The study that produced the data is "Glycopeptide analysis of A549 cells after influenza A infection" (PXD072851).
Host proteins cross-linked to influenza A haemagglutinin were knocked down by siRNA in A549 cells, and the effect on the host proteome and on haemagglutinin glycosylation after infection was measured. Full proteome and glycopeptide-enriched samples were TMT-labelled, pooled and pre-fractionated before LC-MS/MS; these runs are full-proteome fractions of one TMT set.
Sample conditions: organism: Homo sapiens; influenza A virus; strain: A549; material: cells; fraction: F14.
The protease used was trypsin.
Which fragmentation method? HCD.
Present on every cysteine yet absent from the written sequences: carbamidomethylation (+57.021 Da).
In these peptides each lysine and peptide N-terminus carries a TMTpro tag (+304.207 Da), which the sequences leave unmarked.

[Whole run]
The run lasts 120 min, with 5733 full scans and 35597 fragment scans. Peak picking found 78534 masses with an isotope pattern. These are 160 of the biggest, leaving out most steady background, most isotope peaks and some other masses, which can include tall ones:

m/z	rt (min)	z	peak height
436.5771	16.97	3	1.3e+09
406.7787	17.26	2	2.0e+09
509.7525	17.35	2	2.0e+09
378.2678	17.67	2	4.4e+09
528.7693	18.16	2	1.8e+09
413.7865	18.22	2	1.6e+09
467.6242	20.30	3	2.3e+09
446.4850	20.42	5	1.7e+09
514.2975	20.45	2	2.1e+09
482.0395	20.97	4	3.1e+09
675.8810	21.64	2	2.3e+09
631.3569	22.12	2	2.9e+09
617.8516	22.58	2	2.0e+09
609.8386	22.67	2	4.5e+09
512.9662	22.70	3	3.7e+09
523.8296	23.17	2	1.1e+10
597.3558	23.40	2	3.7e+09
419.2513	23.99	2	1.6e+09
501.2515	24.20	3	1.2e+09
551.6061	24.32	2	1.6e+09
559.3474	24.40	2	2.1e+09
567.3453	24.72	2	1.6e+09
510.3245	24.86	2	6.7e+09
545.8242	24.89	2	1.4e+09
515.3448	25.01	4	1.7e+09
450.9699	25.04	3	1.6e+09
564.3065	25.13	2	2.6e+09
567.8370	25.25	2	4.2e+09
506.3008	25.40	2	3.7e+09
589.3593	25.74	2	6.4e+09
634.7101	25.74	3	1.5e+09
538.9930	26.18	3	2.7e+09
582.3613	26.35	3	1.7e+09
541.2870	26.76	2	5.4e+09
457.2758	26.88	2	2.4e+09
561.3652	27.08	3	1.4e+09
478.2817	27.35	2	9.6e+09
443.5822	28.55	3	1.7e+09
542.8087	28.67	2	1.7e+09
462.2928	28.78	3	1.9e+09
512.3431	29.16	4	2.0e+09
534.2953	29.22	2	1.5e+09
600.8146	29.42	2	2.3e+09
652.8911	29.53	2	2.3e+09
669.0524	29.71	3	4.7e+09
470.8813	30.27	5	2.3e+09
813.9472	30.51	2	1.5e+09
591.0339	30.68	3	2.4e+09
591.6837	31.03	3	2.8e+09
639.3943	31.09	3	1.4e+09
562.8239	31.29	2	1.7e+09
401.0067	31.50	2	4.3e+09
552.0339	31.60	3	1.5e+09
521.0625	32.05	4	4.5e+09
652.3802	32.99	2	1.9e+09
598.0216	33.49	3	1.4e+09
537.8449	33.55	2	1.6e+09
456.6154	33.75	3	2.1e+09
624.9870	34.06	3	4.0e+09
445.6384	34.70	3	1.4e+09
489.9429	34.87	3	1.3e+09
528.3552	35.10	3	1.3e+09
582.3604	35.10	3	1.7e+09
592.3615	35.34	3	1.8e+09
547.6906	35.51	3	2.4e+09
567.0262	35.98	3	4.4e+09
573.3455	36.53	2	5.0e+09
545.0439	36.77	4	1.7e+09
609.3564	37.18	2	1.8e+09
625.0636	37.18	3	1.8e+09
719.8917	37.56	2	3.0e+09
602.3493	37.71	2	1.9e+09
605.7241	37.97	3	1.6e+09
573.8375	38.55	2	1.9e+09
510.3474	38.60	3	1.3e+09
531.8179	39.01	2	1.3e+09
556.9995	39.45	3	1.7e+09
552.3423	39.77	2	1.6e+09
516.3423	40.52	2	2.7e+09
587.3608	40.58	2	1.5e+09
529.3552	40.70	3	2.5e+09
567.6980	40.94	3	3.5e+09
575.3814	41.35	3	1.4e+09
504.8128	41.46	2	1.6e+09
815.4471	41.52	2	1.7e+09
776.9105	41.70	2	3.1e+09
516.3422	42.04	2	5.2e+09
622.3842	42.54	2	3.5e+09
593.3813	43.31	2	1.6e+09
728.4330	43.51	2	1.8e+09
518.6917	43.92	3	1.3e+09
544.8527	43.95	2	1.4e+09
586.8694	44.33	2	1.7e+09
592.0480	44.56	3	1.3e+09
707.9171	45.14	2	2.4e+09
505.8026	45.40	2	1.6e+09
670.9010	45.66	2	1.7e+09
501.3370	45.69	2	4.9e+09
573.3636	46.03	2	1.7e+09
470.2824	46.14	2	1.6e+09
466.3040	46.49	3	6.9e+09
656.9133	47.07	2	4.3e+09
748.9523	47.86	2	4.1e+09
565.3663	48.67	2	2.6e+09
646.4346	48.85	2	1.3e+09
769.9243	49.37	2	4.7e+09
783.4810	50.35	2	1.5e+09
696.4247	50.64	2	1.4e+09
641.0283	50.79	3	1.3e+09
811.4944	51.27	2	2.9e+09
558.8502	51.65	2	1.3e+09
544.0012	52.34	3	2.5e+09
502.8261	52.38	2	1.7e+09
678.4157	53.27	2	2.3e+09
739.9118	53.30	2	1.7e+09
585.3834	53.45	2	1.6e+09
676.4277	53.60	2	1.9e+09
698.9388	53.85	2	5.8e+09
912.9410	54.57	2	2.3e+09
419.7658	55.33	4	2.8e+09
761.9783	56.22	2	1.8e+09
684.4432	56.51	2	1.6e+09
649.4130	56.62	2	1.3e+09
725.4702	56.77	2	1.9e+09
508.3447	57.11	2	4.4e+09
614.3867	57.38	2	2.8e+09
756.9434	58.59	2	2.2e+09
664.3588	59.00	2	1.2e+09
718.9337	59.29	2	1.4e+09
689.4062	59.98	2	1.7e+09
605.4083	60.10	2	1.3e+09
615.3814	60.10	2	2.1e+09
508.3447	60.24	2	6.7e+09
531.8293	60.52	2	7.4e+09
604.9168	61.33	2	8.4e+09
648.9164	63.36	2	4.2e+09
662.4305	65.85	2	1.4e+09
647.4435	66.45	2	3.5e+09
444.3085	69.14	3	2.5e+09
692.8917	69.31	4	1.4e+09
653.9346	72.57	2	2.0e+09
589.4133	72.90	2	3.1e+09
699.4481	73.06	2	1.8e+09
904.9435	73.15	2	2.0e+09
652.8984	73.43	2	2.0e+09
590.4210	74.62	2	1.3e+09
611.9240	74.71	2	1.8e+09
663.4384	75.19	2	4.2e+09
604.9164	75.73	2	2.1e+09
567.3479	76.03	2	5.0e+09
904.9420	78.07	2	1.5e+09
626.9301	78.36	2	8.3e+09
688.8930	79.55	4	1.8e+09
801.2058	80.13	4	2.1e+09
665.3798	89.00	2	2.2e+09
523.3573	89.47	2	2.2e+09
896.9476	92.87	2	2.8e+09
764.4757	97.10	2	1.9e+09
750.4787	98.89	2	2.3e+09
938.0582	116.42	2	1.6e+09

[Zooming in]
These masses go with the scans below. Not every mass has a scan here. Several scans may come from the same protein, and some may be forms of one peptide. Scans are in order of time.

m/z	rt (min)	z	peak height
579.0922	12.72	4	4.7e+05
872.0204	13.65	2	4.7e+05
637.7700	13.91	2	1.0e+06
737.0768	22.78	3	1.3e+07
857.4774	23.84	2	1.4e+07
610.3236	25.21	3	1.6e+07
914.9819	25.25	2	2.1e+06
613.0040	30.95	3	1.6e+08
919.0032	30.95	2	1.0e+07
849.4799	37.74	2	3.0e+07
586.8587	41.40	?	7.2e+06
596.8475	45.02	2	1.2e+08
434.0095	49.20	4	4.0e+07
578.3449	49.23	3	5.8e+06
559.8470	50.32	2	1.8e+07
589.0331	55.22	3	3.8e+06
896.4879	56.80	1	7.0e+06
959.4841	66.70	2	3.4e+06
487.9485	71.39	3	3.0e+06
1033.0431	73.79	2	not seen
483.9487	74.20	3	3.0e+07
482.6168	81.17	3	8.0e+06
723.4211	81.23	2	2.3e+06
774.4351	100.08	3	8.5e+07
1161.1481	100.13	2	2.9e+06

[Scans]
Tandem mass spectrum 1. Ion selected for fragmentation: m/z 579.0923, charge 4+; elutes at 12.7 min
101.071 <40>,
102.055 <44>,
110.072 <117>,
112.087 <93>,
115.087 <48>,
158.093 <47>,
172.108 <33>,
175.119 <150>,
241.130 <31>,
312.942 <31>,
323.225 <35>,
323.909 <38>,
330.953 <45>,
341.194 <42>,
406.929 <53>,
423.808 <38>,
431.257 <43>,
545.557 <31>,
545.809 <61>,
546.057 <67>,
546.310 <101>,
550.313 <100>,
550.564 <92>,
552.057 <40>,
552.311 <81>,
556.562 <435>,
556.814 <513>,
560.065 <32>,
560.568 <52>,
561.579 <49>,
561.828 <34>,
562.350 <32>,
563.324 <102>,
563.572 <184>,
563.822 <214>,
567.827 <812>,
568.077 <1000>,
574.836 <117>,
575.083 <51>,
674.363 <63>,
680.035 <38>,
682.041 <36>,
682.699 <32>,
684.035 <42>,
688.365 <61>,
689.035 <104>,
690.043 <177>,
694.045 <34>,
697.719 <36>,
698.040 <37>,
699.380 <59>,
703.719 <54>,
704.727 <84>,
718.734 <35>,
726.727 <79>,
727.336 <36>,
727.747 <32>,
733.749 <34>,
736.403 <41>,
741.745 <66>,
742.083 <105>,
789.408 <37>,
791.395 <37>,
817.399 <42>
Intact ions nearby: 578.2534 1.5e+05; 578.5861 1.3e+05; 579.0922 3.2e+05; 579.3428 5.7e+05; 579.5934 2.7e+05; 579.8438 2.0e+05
Assigned peaks: no assignments
Possible identities: unknown

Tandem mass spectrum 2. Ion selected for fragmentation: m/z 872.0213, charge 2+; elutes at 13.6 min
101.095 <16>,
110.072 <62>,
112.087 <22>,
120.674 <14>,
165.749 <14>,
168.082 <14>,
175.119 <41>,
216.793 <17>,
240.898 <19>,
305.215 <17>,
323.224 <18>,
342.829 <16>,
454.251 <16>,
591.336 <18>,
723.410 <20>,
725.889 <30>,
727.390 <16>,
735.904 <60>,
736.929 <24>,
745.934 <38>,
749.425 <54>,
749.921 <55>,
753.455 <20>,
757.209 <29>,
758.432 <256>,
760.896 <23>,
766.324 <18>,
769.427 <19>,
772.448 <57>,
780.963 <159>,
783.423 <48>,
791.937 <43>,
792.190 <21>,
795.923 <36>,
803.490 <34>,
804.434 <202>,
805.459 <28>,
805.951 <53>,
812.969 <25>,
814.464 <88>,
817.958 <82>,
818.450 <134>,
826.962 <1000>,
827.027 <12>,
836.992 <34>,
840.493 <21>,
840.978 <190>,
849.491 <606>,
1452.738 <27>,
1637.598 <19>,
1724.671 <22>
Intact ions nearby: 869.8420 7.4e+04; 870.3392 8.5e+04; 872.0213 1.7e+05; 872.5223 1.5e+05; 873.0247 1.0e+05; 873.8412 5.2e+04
Assigned peaks: no assignments
Possible identities: no peptide assigned

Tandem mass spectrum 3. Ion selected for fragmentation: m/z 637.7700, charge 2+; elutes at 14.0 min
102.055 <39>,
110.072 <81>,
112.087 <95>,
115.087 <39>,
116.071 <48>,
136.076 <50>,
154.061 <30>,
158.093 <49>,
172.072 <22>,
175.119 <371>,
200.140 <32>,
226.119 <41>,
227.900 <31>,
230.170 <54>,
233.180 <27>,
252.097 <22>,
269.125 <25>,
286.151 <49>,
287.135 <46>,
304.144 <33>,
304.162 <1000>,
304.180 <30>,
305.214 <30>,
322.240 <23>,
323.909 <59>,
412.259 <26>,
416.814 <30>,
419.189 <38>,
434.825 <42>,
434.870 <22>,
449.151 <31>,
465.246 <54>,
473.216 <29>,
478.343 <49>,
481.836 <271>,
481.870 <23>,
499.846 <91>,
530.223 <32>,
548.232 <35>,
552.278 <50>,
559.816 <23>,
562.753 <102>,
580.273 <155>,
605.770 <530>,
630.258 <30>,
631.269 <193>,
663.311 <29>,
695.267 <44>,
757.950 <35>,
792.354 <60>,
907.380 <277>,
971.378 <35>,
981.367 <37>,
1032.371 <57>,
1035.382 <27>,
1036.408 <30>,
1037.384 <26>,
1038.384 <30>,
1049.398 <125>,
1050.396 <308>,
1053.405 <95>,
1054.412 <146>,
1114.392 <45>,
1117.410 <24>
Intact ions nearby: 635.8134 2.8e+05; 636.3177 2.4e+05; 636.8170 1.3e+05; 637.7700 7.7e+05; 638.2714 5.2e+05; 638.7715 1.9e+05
Assigned peaks: y1 +R 175.119, y2 +E 304.162, y3 +D 419.189, y4 +E 548.232, y5 +M(ox) 695.267, b1 +C 465.246, b2 +D 580.273, b5 +M(ox)ED 971.378, y1-NH3 158.093, y2-H2O 286.151, y2-NH3 287.135, y4-H2O 530.223, y5-CH4SO 631.269, b3-CH4SO 663.311, b4-CH4SO 792.354, b5-CH4SO 907.380, a2 552.278, prec-CH4SO^2+ 605.770, imm. E 102.055, imm. R-NH3 112.087, tag ion 305.214
Possible identities:
1. CDM(ox)EDER (confidence 0.99)
From: Ras-related protein Rab-3C (RAB3C, Q96E17) (or a close relative)

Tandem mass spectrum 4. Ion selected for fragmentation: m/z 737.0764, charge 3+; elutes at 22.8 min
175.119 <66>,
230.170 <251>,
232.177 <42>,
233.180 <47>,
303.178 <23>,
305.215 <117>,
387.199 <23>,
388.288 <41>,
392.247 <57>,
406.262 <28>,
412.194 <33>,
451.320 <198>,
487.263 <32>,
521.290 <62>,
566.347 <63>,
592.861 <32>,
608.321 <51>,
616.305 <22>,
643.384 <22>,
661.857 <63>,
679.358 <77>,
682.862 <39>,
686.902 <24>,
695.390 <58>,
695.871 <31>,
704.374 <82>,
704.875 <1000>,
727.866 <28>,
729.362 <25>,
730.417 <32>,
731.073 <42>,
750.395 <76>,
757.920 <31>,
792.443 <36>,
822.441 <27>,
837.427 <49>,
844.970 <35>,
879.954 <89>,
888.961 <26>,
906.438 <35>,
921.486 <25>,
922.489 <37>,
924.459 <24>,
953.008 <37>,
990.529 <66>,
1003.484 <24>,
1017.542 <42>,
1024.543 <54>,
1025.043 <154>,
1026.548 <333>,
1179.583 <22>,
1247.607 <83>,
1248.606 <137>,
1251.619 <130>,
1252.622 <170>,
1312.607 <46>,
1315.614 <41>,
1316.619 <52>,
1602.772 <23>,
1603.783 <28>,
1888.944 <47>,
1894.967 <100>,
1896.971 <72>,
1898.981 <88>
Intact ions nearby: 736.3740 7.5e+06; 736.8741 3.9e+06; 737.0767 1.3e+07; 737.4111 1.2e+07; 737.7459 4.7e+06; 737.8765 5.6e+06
Assigned peaks: y1 +K 451.320, y2 +D 566.347, y3 +E 695.390, y5^2+ +GK 592.861, y6^2+ +T 643.384, y7^2+ +S 686.902, y8^2+ +S 730.417, y11^2+ +SAA 844.970, b1 +S 392.247, b2 +E 521.290, b3 +S 608.321, b4 +A 679.358, b5 +A 750.395, b6 +S 837.427, b7 +S 924.459, b10^2+ +TGK 757.920, b11^2+ +E 822.441, b12^2+ +D 879.954, y10-H2O^2+ 792.443, prec-H2O^3+ 731.073, tag ion 305.215
Possible identities:
1. SESAASSTGKEDK (confidence 0.99)
From: Telomeric repeat-binding factor 2 (TERF2, Q15554)

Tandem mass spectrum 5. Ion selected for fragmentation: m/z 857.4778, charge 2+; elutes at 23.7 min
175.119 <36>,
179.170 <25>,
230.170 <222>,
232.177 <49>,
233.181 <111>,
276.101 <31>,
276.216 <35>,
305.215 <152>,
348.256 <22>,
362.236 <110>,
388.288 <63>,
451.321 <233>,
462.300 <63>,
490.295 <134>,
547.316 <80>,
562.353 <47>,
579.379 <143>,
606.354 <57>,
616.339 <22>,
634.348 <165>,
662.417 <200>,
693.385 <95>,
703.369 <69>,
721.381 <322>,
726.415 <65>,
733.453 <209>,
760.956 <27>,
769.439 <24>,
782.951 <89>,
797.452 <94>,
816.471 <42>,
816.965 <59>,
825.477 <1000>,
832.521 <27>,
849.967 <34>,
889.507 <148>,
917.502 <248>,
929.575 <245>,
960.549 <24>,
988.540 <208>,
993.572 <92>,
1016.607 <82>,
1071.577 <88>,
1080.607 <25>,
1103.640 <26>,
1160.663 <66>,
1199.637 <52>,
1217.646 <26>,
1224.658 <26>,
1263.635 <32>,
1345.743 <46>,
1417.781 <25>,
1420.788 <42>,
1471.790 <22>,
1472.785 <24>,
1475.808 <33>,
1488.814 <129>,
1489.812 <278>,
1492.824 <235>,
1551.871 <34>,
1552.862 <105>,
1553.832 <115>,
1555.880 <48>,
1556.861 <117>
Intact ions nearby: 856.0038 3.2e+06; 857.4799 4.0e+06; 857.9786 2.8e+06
Assigned peaks: y1 +K 451.321, y2 +Q 579.379, y3 +M(ox) 726.415, y4 +A 797.452, y6 +PV 993.572, y7 +S 1080.607, y9 +GS 1224.658, b1 +G 362.236, b2 +Q 490.295, b3 +G 547.316, b4 +S 634.348, b5 +S 721.381, b7 +PV 917.502, b8 +A 988.540, b10 +M(ox)Q 1263.635, y2-NH3 562.353, y3-CH4SO 662.417, y4-CH4SO 733.453, y5-CH4SO 832.521, y6-CH4SO 929.575, y7-CH4SO 1016.607, y8-CH4SO 1103.640, y9-CH4SO 1160.663, b4-H2O 616.339, b5-H2O 703.369, b9-CH4SO 1071.577, b10-CH4SO 1199.637, a2 462.300, a4 606.354, a5 693.385, a7 889.507, a8 960.549, prec-CH4SO^2+ 825.477, tag ion 305.215
Possible identities:
1. GQGSSPVAM(ox)QK (confidence 0.99)
From: Vinculin (VCL, P18206)

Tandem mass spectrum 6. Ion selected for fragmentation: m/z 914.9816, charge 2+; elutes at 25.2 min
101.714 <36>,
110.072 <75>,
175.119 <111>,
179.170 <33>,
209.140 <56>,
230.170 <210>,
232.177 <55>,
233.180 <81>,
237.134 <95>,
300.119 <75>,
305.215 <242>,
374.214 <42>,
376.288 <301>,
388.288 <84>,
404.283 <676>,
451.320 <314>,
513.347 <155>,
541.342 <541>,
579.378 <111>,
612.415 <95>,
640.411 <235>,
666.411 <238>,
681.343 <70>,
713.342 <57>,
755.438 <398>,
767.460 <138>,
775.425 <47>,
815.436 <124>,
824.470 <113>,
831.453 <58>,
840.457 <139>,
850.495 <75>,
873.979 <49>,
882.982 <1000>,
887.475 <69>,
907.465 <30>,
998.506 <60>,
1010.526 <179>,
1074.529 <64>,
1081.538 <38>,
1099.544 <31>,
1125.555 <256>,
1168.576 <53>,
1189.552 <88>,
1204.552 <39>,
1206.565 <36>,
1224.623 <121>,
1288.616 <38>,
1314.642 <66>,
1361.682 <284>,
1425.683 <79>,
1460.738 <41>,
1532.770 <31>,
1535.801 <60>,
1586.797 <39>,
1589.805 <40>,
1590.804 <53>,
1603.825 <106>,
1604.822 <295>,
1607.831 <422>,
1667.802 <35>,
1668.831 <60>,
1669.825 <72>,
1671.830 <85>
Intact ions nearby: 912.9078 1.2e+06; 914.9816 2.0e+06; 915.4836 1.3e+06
Assigned peaks: y1 +K 451.320, y2 +Q 579.378, y3 +S 666.411, y4 +T 767.460, y6 +CM(ox) 1074.529, y7 +D 1189.552, y8 +V 1288.616, y9 +H 1425.683, y9^2+ 713.342, b1 +V 404.283, b2 +H 541.342, b3 +V 640.411, b4 +D 755.438, y5-CH4SO 850.495, y6-CH4SO 1010.526, y7-CH4SO 1125.555, y8-CH4SO 1224.623, y9-CH4SO 1361.682, y9-CH4SO^2+ 681.343, b6-CH4SO 998.506, b9-CH4SO 1314.642, a1 376.288, a2 513.347, a3 612.415, prec-CH4SO^2+ 882.982, HV-CO internal 209.140, HV internal 237.134, imm. H 110.072, tag ion 305.215
Possible identities:
1. VHVDCM(ox)TSQK (confidence 0.99)
From: Multifunctional protein CAD (CAD, P27708)

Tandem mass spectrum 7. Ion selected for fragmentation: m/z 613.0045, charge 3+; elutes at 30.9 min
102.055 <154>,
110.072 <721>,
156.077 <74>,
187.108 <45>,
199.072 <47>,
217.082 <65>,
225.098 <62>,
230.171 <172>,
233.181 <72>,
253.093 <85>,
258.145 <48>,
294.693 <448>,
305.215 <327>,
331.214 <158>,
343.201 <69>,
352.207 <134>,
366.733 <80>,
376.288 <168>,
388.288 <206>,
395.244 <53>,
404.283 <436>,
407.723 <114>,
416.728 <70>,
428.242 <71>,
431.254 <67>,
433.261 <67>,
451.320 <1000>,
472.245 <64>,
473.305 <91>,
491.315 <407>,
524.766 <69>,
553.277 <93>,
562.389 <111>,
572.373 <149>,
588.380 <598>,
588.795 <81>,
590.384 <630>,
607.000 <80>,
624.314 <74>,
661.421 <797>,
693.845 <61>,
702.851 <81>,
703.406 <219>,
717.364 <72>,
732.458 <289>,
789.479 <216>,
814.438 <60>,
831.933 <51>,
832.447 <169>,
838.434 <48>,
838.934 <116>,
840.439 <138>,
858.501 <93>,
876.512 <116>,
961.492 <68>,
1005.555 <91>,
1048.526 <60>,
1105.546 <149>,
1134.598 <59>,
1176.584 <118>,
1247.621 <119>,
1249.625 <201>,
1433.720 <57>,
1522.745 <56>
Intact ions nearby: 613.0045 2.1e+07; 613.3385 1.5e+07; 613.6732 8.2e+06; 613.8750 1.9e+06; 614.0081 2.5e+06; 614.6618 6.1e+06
Assigned peaks: y1 +K 451.320, y2 +H 588.380, y2^2+ 294.693, y3 +D 703.406, y3^2+ 352.207, y4 +E 832.447, y4^2+ 416.728, y5 +E 961.492, y6 +S 1048.526, y6^2+ 524.766, y7 +G 1105.546, y7^2+ 553.277, y8 +A 1176.584, y8^2+ 588.795, y9 +A 1247.621, y9^2+ 624.314, y11 +SV 1433.720, y11^2+ 717.364, b1 +V 404.283, b2 +S 491.315, b3 +V 590.384, b4 +A 661.421, b5 +A 732.458, b6 +G 789.479, b7 +S 876.512, b8 +E 1005.555, b9 +E 1134.598, b10 +D 1249.625, b11^2+ +H 693.845, y3-H2O^2+ 343.201, y4-H2O 814.438, y4-H2O^2+ 407.723, y5-H2O^2+ 472.245, b2-H2O 473.305, b3-H2O 572.373, b7-H2O 858.501, a1 376.288, a3 562.389, prec-H2O^3+ 607.000, SV internal 187.108, SE-H2O internal 199.072, SE internal 217.082, DH-CO internal 225.098, DH internal 253.093, SVA internal 258.145, imm. E 102.055, imm. H 110.072, tag ion 305.215
Possible identities:
1. VSVAAGSEEDHK (confidence 0.99)
From: DNA-directed RNA polymerase I subunit RPA49 (POLR1E, Q9GZS1)

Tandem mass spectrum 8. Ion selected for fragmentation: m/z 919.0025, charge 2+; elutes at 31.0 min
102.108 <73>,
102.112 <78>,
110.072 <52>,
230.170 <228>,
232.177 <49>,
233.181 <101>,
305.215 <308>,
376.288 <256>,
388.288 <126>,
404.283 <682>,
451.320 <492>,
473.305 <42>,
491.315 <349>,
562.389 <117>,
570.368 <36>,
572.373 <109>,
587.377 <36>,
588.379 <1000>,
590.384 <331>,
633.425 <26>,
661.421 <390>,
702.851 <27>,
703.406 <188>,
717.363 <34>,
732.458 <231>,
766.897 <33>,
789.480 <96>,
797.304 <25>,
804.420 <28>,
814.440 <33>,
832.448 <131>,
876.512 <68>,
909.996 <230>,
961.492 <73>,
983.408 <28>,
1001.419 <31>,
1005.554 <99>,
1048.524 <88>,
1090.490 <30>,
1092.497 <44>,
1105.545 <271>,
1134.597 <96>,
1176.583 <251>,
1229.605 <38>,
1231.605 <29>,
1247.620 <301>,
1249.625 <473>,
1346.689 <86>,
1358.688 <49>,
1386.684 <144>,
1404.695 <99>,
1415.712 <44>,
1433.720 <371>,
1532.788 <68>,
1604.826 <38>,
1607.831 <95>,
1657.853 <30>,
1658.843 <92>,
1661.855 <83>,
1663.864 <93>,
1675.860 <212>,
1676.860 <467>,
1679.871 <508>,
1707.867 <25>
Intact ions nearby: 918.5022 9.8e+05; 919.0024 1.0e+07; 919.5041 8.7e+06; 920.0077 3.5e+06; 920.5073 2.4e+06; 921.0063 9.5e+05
The same neutral mass as scan 7, in a different charge state and at about the same time. Recurring here: that scan's y4, y5, y6, y7, y8, y9, y11 and y11^2+.
Assigned peaks: y1 +K 451.320, y2 +H 588.379, y3 +D 703.406, y4 +E 832.448, y5 +E 961.492, y6 +S 1048.524, y7 +G 1105.545, y8 +A 1176.583, y9 +A 1247.620, y10 +V 1346.689, y11 +S 1433.720, y11^2+ 717.363, b1 +V 404.283, b2 +S 491.315, b3 +V 590.384, b4 +A 661.421, b5 +A 732.458, b6 +G 789.480, b7 +S 876.512, b8 +E 1005.554, b9 +E 1134.597, b10 +D 1249.625, b11 +H 1386.684, y2-H2O 570.368, y4-H2O 814.440, y9-H2O 1229.605, y11-H2O 1415.712, b2-H2O 473.305, b3-H2O 572.373, b10-H2O 1231.605, a1 376.288, a3 562.389, a4 633.425, a11 1358.688, prec-H2O^2+ 909.996, imm. H 110.072, tag ion 305.215
Possible identities:
1. VSVAAGSEEDHK (confidence 0.99)
From: DNA-directed RNA polymerase I subunit RPA49 (POLR1E, Q9GZS1)

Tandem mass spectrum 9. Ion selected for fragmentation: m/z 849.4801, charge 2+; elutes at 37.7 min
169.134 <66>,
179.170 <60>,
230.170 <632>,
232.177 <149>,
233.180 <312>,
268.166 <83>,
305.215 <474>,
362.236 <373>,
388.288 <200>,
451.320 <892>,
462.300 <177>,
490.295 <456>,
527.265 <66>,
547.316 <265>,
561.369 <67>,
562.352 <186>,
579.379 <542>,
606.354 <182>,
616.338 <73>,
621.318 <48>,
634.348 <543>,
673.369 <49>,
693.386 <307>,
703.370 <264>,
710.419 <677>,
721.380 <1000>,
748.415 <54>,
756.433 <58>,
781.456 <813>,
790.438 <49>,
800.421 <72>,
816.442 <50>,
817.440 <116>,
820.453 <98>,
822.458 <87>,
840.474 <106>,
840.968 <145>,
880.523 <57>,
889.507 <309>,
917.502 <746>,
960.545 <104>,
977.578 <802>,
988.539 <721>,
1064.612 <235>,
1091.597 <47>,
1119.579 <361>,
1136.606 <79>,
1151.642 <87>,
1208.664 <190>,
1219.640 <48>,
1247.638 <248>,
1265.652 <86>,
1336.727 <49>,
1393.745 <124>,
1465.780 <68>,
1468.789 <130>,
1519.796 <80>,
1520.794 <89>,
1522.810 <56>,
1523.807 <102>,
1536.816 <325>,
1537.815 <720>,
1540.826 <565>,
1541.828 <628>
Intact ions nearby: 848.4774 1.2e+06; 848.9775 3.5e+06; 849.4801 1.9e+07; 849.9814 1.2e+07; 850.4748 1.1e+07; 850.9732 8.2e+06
Against scan 5, this peptide measures about 16.00 Da lighter. Shared peaks include scan 5's b2, b3, b4, b5, b7, b8, y1 and y2. Shifted by that mass: that scan's b10 to 1247.638, y3 to 710.419, y4 to 781.456, y6 to 977.578, y7 to 1064.612.
Assigned peaks: y1 +K 451.320, y2 +Q 579.379, y3 +M 710.419, y4 +A 781.456, y5 +V 880.523, y6 +P 977.578, y7 +S 1064.612, y8 +S 1151.642, y9 +G 1208.664, y10 +Q 1336.727, b1 +G 362.236, b2 +Q 490.295, b3 +G 547.316, b4 +S 634.348, b5 +S 721.380, b7 +PV 917.502, b8 +A 988.539, b9 +M 1119.579, b10 +Q 1247.638, y2-H2O 561.369, y2-NH3 562.352, y3-NH3 693.386, y6-NH3 960.545, b4-H2O 616.338, b5-H2O 703.370, b6-H2O 800.421, a2 462.300, a4 606.354, a7 889.507, a10 1219.640, prec-H2O^2+ 840.474, prec-NH3^2+ 840.968, PVA internal 268.166, PVAMQ internal 527.265, tag ion 305.215
Possible identities:
1. GQGSSPVAMQK (confidence 0.99)
From: Vinculin (VCL, P18206)

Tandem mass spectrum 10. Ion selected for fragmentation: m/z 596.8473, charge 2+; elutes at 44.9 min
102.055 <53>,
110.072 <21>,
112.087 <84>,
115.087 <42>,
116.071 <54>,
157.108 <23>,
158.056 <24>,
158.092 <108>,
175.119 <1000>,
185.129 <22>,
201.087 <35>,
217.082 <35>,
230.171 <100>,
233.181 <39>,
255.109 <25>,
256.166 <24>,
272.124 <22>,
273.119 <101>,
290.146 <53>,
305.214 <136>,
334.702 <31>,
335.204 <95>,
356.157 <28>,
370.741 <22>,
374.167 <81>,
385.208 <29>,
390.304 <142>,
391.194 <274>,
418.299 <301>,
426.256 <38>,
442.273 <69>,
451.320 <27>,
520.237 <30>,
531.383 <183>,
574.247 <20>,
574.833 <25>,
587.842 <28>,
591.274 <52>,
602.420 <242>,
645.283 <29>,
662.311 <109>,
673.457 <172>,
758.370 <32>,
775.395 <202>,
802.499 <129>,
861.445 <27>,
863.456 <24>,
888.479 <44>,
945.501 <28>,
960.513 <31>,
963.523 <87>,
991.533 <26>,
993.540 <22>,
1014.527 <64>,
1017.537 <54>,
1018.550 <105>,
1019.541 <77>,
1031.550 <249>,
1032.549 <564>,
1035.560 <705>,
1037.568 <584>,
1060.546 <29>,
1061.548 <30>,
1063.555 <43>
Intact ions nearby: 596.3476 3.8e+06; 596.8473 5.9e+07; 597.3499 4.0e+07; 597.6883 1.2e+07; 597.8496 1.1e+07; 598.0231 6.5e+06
Assigned peaks: y1 +R 175.119, y2 +D 290.146, y3 +T 391.194, y4 +E 520.237, y5 +A 591.274, y6 +A 662.311, y7 +L 775.395, b1 +I 418.299, b2 +L 531.383, b3 +A 602.420, b4 +A 673.457, b5 +E 802.499, y1-H2O 157.108, y1-NH3 158.092, y2-NH3 273.119, y3-NH3 374.167, y5-NH3 574.247, y6-NH3 645.283, y7-NH3 758.370, a1 390.304, prec-H2O^2+ 587.842, LA internal 185.129, AE internal 201.087, TD internal 217.082, LAA internal 256.166, AAE internal 272.124, LAAE internal 385.208, imm. E 102.055, imm. R-NH3 112.087, tag ion 305.214
Possible identities:
1. ILAAETDR (confidence 0.99)
From: DNA-directed RNA polymerase I subunit RPA49 (POLR1E, Q9GZS1)

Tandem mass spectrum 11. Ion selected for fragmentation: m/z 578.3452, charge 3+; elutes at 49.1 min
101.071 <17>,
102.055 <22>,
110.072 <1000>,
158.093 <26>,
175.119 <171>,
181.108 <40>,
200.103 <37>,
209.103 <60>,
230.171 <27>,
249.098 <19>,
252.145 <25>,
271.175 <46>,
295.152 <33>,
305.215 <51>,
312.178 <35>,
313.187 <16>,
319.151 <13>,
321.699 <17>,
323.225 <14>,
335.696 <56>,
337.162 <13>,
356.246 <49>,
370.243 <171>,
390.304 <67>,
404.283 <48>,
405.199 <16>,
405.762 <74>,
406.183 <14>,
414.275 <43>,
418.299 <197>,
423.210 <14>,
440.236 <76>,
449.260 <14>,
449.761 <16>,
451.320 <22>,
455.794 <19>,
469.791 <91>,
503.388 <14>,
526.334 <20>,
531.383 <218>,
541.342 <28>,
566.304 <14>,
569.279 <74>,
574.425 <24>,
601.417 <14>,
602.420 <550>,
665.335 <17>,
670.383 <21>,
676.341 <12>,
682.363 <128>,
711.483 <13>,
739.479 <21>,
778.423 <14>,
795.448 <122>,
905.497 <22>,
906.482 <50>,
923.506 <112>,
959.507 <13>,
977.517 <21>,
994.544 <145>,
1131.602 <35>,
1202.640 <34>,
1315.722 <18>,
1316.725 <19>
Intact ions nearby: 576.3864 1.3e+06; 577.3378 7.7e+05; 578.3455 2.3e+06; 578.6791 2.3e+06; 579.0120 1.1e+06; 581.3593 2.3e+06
Assigned peaks: y1 +R 175.119, y2 +H 312.178, y3 +Q 440.236, y4 +E 569.279, y5 +L 682.363, y6 +L 795.448, y7 +Q 923.506, y8 +A 994.544, y9 +H 1131.602, y9^2+ 566.304, y10 +A 1202.640, y11 +I 1315.722, b1 +I 418.299, b2 +I 531.383, b3 +A 602.420, b4 +H 739.479, b4^2+ 370.243, b5^2+ +A 405.762, b6^2+ +Q 469.791, b7^2+ +L 526.334, y1-NH3 158.093, y2-NH3 295.152, y3-NH3 423.210, y5-NH3 665.335, y6-NH3 778.423, y7-H2O 905.497, y7-NH3 906.482, y8-NH3 977.517, a1 390.304, a2 503.388, a3 574.425, a4 711.483, AH-CO internal 181.108, AQ internal 200.103, AH internal 209.103, AQL internal 313.187, HAQ internal 337.162, imm. Q 101.071, imm. E 102.055, imm. H 110.072, tag ion 305.215, y11 13C 1316.725
Possible identities:
1. IIAHAQLLEQHR (confidence 0.99)
From: Multifunctional protein CAD (CAD, P27708)

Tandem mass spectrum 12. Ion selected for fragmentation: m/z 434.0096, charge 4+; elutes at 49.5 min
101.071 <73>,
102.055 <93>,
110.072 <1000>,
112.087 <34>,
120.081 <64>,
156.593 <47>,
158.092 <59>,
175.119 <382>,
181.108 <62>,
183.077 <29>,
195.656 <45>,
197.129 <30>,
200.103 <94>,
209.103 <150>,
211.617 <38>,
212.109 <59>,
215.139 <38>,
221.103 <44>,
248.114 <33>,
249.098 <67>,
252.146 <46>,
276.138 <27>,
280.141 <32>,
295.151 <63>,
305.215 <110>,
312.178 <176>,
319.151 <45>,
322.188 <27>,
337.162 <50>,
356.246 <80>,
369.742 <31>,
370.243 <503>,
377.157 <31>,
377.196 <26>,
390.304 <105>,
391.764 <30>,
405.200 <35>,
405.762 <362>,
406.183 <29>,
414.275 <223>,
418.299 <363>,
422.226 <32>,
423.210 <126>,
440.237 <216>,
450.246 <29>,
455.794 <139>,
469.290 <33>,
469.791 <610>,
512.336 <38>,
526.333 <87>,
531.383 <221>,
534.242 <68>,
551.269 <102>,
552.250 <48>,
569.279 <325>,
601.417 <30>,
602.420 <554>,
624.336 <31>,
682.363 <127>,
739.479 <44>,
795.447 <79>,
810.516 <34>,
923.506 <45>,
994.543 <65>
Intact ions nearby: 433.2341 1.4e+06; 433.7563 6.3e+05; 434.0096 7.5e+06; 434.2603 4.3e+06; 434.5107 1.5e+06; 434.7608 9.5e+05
Same neutral mass as scan 11, at another charge and at about the same time. The peaks in common include that scan's y1, y2, y3, y4, y5, y6, y7 and y8.
Assigned peaks: y1 +R 175.119, y2 +H 312.178, y2^2+ 156.593, y3 +Q 440.237, y4 +E 569.279, y5 +L 682.363, y6 +L 795.447, y7 +Q 923.506, y8 +A 994.543, b1 +I 418.299, b2 +I 531.383, b3 +A 602.420, b4 +H 739.479, b4^2+ 370.243, b5 +A 810.516, b5^2+ 405.762, b6^2+ +Q 469.791, b7^2+ +L 526.333, y1-NH3 158.092, y2-NH3 295.151, y3-H2O 422.226, y3-NH3 423.210, y3-NH3^2+ 212.109, y4-H2O 551.269, y4-NH3 552.250, y4-H2O^2+ 276.138, a1 390.304, AH-CO internal 181.108, AQ internal 200.103, AH internal 209.103, AHA internal 280.141, IAH internal 322.188, HAQ internal 337.162, HAQL internal 450.246, imm. Q 101.071, imm. E 102.055, imm. H 110.072, imm. R-NH3 112.087, tag ion 305.215
Possible identities:
1. IIAHAQLLEQHR (confidence 0.99)
From: Multifunctional protein CAD (CAD, P27708)

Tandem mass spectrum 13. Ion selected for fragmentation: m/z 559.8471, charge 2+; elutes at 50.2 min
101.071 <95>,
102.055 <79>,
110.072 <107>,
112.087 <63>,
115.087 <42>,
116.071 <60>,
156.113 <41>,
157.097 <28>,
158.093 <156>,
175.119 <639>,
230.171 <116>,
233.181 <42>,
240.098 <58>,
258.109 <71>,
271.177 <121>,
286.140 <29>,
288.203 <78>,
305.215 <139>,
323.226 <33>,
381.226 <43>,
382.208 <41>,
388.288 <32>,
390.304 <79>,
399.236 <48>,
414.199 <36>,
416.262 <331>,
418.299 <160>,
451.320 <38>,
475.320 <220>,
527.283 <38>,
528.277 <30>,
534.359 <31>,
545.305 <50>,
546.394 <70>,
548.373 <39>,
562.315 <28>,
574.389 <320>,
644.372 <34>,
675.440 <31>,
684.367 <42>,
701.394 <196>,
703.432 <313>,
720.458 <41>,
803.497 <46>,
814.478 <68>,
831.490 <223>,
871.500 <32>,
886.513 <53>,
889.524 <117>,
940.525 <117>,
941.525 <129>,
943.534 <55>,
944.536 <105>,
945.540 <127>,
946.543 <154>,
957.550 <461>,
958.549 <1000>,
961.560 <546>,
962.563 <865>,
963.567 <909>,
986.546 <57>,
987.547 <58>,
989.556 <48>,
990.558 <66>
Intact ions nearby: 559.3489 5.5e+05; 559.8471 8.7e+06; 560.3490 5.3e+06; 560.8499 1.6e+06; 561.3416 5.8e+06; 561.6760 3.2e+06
Assigned peaks: y1 +R 175.119, y2 +L 288.203, y3 +Q 416.262, y4 +E 545.305, y5 +V 644.372, y6 +G 701.394, b1 +L 418.299, b2 +G 475.320, b3 +V 574.389, b4 +E 703.432, b5 +Q 831.490, y1-NH3 158.093, y2-NH3 271.177, y3-NH3 399.236, y4-NH3 528.277, y6-NH3 684.367, a1 390.304, a3 546.394, a4 675.440, a5 803.497, GVE internal 286.140, GVEQ internal 414.199, imm. Q 101.071, imm. E 102.055, imm. R-NH3 112.087, tag ion 305.215
Possible identities:
1. LGVEQLR (confidence 0.50)
2. IGVEQIR (confidence 0.50)
These differ only by I and L, which have the same mass.
From: Phosphatidylglycerophosphatase and protein-tyrosine phosphatase 1 (PTPMT1, Q8WUK0) (or a close relative)

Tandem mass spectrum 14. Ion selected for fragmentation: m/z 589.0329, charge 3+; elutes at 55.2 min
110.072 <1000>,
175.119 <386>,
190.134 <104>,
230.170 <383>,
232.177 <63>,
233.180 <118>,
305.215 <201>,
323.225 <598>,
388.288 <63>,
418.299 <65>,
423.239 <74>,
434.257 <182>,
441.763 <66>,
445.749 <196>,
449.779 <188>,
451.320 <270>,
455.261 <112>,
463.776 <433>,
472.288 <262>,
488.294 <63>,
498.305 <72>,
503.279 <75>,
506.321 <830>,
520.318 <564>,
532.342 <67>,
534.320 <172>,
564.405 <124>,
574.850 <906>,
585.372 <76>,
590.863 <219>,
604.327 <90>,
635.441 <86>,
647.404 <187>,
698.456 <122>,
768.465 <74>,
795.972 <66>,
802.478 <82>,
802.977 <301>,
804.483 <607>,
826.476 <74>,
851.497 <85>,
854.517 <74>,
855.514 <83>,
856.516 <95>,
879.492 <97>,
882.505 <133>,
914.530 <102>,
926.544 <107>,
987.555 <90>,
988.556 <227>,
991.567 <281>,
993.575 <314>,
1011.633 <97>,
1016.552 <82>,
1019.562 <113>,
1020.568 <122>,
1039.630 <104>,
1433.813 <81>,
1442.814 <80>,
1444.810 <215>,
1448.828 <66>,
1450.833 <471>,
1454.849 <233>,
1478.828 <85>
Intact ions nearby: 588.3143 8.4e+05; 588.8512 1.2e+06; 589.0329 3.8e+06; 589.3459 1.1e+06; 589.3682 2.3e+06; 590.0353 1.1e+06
Assigned peaks: y1 +R 175.119, y4 +PTV 472.288, y5 +L 585.372, y6 +L 698.456, y8 +SE 914.530, b4^2+ 534.320, b5^2+ +L 590.863, b6^2+ +L 647.404, y4-NH3 455.261, tag ion 305.215
Possible identities:
1. NKSELLPTVR (confidence 0.90)
From: Multifunctional protein CAD (CAD, P27708)

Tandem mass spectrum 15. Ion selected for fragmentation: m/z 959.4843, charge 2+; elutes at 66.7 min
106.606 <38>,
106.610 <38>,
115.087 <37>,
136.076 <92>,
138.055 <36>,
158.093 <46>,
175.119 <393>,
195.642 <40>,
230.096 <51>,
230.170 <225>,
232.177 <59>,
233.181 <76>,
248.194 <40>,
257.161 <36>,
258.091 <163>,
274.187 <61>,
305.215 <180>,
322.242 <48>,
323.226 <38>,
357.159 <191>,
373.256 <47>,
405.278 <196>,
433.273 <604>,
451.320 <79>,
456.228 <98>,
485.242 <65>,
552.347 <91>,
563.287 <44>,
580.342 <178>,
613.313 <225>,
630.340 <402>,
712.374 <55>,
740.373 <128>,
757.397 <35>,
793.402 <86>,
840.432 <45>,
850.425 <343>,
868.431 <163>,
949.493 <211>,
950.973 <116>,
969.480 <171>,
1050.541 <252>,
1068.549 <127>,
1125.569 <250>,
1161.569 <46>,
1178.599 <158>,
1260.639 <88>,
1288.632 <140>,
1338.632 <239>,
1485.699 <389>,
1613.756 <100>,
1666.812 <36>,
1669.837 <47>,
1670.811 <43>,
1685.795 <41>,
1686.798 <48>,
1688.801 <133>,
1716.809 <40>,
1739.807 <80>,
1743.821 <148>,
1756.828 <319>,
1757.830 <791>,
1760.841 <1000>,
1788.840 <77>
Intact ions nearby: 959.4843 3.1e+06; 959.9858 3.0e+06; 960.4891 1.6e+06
Assigned peaks: y1 +R 175.119, y2 +V 274.187, y3 +V 373.256, y5 +PC 630.340, y6 +Y 793.402, y7 +G 850.425, y8 +V 949.493, y9 +T 1050.541, y10 +Q 1178.599, y11 +C 1338.632, y12 +F 1485.699, b1 +Q 433.273, b2 +F 580.342, b3 +C 740.373, b4 +Q 868.431, b5 +T 969.480, b6 +V 1068.549, b7 +G 1125.569, b8 +Y 1288.632, y1-NH3 158.093, y2-NH3 257.161, y5-NH3 613.313, y10-NH3 1161.569, a1 405.278, a2 552.347, a3 712.374, a4 840.432, a8 1260.639, prec-NH3^2+ 950.973, PC-CO internal 230.096, PC internal 258.091, PCV internal 357.159, PCVV internal 456.228, imm. Y 136.076, tag ion 305.215
Possible identities:
1. QFCQTVGYPCVVR (confidence 0.99)
From: Multifunctional protein CAD (CAD, P27708)

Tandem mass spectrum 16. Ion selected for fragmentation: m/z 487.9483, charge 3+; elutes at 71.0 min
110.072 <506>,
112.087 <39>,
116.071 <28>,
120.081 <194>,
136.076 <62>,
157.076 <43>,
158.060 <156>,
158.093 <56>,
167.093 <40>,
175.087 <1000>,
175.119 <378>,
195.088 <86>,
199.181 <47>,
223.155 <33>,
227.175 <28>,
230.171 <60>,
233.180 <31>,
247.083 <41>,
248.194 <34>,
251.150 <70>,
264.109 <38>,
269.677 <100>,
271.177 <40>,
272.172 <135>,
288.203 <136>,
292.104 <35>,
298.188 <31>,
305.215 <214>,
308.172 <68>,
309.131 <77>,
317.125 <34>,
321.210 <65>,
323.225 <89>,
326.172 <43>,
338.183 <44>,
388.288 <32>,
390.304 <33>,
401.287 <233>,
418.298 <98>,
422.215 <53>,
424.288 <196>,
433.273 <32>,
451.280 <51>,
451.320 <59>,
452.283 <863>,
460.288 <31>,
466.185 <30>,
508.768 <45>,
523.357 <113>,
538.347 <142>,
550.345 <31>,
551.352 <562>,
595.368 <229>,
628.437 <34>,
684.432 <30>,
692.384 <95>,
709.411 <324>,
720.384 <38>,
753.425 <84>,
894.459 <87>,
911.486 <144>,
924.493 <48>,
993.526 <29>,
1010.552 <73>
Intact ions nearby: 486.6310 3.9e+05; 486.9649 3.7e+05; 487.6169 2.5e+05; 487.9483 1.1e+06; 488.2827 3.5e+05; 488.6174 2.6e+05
Assigned peaks: y1 +R 175.119, y2 +L 288.203, y3 +L 401.287, y4 +H 538.347, y4^2+ 269.677, y5 +G 595.368, y5^2+ 298.188, y6 +N 709.411, y7 +W(ox) 911.486, y8 +V 1010.552, b1 +F 452.283, b2 +V 551.352, b3 +W(ox) 753.425, b5 +NG 924.493, y1-NH3 158.093, y2-NH3 271.177, y6-NH3 692.384, y7-NH3 894.459, y8-NH3 993.526, a1 424.288, a2 523.357, GH-CO internal 167.093, GH internal 195.088, LL-CO internal 199.181, HL-CO internal 223.155, LL internal 227.175, HL internal 251.150, GHL internal 308.172, NGH internal 309.131, W(ox)N internal 317.125, NGHL internal 422.215, imm. H 110.072, imm. R-NH3 112.087, imm. F 120.081, tag ion 305.215
Possible identities:
1. FVW(ox)NGHLLR (confidence 0.90)
From: Phosphatidylinositol-3-phosphatase SAC1 (SACM1L, Q9NTJ5)

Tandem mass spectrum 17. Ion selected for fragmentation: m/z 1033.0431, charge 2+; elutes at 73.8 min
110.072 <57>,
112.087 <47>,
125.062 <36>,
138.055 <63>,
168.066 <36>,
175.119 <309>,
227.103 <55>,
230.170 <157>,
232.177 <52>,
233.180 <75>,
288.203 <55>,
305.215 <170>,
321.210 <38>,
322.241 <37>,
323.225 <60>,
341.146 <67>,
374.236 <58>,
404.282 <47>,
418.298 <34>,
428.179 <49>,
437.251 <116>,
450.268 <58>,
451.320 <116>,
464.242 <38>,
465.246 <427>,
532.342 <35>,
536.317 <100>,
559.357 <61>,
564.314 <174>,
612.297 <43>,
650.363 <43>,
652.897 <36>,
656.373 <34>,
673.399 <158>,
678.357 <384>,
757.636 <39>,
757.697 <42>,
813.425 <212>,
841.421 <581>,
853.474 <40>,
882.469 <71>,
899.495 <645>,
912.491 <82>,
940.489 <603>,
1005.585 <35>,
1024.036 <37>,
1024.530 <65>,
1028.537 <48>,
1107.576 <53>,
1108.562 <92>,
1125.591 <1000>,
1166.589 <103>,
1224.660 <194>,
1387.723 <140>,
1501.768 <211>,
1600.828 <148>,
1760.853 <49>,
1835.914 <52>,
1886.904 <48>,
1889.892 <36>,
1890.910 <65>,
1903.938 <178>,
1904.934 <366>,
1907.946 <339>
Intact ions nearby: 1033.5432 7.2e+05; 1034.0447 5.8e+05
Assigned peaks: y1 +R 175.119, y2 +L 288.203, y5 +SAL 559.357, y6 +N 673.399, y8 +PE 899.495, y9 +E 1028.537, y10 +P 1125.591, y11 +V 1224.660, y12 +Y 1387.723, y13 +N 1501.768, y14 +V 1600.828, b1 +C 465.246, b2 +V 564.314, b3 +N 678.357, b4 +Y 841.421, b5 +V 940.489, b7 +PE 1166.589, y6-NH3 656.373, y8-NH3 882.469, y10-H2O 1107.576, y10-NH3 1108.562, b13-NH3 1760.853, a1 437.251, a2 536.317, a3 650.363, a4 813.425, a5 912.491, prec-H2O^2+ 1024.036, prec-NH3^2+ 1024.530, PE internal 227.103, PEN internal 341.146, PENS internal 428.179, PENSAL internal 612.297, imm. R-NH3 112.087, tag ion 305.215
Possible identities:
1. CVNYVPEPENSALLR (confidence 0.99)
From: 26S proteasome non-ATPase regulatory subunit 2 (PSMD2, Q13200)

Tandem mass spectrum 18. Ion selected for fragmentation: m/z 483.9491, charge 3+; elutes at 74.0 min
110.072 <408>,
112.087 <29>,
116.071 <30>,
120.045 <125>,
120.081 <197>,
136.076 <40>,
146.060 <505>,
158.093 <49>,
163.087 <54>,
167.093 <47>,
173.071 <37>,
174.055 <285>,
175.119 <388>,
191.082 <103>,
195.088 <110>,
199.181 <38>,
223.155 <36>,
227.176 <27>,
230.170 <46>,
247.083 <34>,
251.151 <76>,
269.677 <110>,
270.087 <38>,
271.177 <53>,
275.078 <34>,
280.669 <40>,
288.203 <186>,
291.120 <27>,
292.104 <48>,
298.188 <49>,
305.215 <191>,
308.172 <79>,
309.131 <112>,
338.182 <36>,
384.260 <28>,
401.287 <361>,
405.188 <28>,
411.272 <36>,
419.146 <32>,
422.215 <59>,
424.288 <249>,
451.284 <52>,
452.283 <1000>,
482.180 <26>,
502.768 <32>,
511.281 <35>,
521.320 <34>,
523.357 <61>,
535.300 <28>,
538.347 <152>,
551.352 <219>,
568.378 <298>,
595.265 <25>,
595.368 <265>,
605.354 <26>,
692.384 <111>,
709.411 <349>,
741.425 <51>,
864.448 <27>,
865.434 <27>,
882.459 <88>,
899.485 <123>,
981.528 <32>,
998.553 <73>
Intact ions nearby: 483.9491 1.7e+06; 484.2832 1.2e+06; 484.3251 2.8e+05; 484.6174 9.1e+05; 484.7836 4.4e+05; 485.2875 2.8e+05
Against scan 16, the neutral mass is about 12.00 Da lighter. Shared peaks include scan 16's y1, y2, y3, y4, y4^2+, y5, y5^2+ and y6. Shifted by that mass: scan 16's b3 to 741.425, y7 to 899.485, y8 to 998.553.
Assigned peaks: y1 +R 175.119, y2 +L 288.203, y3 +L 401.287, y4 +H 538.347, y4^2+ 269.677, y5 +G 595.368, y5^2+ 298.188, y6 +N 709.411, y7 +W(kyn) 899.485, y8 +V 998.553, b1 +F 452.283, b2 +V 551.352, b3 +W(kyn) 741.425, y1-NH3 158.093, y2-NH3 271.177, y3-NH3 384.260, y4-NH3 521.320, y6-NH3 692.384, y7-NH3 882.459, y8-NH3 981.528, a1 424.288, a2 523.357, GH-CO internal 167.093, GH internal 195.088, LL-CO internal 199.181, HL-CO internal 223.155, LL internal 227.176, HL internal 251.151, GHL internal 308.172, NGH internal 309.131, NGHL internal 422.215, imm. H 110.072, imm. R-NH3 112.087, imm. F 120.081, tag ion 305.215
Possible identities:
1. FVW(kyn)NGHLLR (confidence 0.90)
From: Phosphatidylinositol-3-phosphatase SAC1 (SACM1L, Q9NTJ5)

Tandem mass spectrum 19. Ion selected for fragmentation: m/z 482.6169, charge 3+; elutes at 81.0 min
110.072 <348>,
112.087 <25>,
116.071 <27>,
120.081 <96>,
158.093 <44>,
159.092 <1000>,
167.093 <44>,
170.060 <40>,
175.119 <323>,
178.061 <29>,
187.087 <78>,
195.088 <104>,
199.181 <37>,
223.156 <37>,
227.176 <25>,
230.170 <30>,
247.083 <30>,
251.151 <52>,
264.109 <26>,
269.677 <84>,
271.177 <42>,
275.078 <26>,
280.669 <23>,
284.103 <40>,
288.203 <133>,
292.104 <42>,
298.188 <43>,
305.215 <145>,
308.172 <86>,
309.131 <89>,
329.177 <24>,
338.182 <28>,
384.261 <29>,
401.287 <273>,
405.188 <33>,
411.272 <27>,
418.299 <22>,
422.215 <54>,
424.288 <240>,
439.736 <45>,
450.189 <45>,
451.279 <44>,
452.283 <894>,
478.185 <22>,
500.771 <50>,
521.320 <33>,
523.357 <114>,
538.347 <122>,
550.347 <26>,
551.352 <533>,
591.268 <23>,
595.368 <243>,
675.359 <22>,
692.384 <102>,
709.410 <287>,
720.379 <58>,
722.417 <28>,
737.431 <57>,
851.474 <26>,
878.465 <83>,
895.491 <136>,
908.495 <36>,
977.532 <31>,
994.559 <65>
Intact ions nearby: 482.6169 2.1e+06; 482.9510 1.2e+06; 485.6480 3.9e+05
Relative to scan 18, this peptide measures about 4.00 Da lighter. Shared peaks include scan 18's y1, y2, y3, y4, y4^2+, y5, y5^2+ and y6. Moved by the same mass: scan 18's b3 to 737.431, y7 to 895.491, y8 to 994.559.
Assigned peaks: y1 +R 175.119, y2 +L 288.203, y3 +L 401.287, y4 +H 538.347, y4^2+ 269.677, y5 +G 595.368, y5^2+ 298.188, y6 +N 709.410, y7 +W 895.491, y8 +V 994.559, b1 +F 452.283, b2 +V 551.352, b3 +W 737.431, b4 +N 851.474, b5 +G 908.495, y1-NH3 158.093, y2-NH3 271.177, y3-NH3 384.261, y4-NH3 521.320, y6-NH3 692.384, y7-NH3 878.465, y7-NH3^2+ 439.736, y8-NH3 977.532, a1 424.288, a2 523.357, GH-CO internal 167.093, GH internal 195.088, LL-CO internal 199.181, HL-CO internal 223.156, LL internal 227.176, HL internal 251.151, GHL internal 308.172, NGH internal 309.131, NGHL internal 422.215, imm. H 110.072, imm. R-NH3 112.087, imm. F 120.081, imm. W 159.092, tag ion 305.215
Possible identities:
1. FVWNGHLLR (confidence 0.99)
From: Phosphatidylinositol-3-phosphatase SAC1 (SACM1L, Q9NTJ5)

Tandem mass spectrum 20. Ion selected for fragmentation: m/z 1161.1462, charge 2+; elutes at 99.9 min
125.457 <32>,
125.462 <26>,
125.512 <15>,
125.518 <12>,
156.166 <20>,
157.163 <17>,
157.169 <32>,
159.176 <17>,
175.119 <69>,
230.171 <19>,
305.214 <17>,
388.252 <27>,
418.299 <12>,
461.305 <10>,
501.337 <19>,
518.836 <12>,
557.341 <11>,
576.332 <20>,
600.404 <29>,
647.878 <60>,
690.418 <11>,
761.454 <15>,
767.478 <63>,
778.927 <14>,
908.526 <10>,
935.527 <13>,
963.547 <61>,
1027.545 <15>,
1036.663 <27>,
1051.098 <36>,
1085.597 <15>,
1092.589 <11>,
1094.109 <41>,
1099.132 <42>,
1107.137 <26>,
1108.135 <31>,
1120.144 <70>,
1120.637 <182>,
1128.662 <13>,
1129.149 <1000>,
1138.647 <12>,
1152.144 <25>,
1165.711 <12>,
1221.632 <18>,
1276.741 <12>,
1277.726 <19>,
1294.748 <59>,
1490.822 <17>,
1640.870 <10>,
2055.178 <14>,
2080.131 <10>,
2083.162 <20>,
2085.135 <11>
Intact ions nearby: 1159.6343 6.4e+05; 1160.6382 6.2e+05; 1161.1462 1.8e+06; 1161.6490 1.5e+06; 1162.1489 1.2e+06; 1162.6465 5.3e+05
Assigned peaks: y1 +R 175.119, y5 557.341, y7 +PL 767.478, y9 +LR 1036.663, y9^2+ 518.836, y10 +E 1165.711, y11 +E 1294.748, y11^2+ 647.878, y13^2+ +FD 778.927, y16^2+ +LVT 935.527, b6 1027.545, y11-H2O 1276.741, y11-NH3 1277.726, y14-NH3 1640.870, b2-CH4SO 501.337, b3-CH4SO 600.404, b6-CH4SO 963.547, b7-CH4SO 1092.589, b8-CH4SO 1221.632, b10-CH4SO 1490.822, prec-CH4SO^2+ 1129.149, prec-H2O^2+ 1152.144, tag ion 305.214
Possible identities:
1. M(ox)LVTFDEELRPLPVSVR (confidence 0.99)
From: 26S proteasome non-ATPase regulatory subunit 2 (PSMD2, Q13200)

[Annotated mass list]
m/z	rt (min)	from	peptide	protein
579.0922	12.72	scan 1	no label	-
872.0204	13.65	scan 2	no label	-
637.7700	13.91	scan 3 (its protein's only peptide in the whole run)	CDM(ox)EDER	RAB3C (or a close relative) (rests on one peptide)
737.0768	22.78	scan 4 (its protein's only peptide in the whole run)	SESAASSTGKEDK	TERF2 (rests on one peptide)
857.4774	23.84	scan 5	GQGSSPVAM(ox)QK	VCL
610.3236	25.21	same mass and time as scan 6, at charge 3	VHVDCM(ox)TSQK	CAD
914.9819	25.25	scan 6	VHVDCM(ox)TSQK	CAD
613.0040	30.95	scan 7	VSVAAGSEEDHK	POLR1E
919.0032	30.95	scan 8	VSVAAGSEEDHK	POLR1E
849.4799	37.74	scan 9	GQGSSPVAMQK	VCL
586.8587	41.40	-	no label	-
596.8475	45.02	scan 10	ILAAETDR	POLR1E
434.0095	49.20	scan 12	IIAHAQLLEQHR	CAD
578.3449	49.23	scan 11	IIAHAQLLEQHR	CAD
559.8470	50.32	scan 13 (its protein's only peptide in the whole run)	LGVEQLR (I or L uncertain)	PTPMT1 (or a close relative) (rests on one peptide)
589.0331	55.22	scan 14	NKSELLPTVR	CAD
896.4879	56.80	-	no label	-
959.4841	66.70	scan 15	QFCQTVGYPCVVR	CAD
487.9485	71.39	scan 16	FVW(ox)NGHLLR	SACM1L
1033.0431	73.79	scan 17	CVNYVPEPENSALLR	PSMD2
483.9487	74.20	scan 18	FVW(kyn)NGHLLR	SACM1L
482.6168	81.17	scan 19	FVWNGHLLR	SACM1L
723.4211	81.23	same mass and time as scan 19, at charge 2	FVWNGHLLR	SACM1L
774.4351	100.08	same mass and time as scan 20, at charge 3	M(ox)LVTFDEELRPLPVSVR	PSMD2
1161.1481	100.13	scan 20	M(ox)LVTFDEELRPLPVSVR	PSMD2

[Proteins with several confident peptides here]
- Scans 6, 11, 12, 14 and 15: 4 peptides of Multifunctional protein CAD (CAD, P27708). These scans cover residues 843-854, 1076-1088, 1324-1333 and 1451-1460 of its 2225 residues.
- Scans 7, 8 and 10: 2 peptides of DNA-directed RNA polymerase I subunit RPA49 (POLR1E, Q9GZS1). These scans cover residues 59-66 and 384-395 of its 419 residues.
- Scans 17 and 20: 2 peptides of 26S proteasome non-ATPase regulatory subunit 2 (PSMD2, Q13200). These scans cover residues 236-250 and 829-845 of its 908 residues.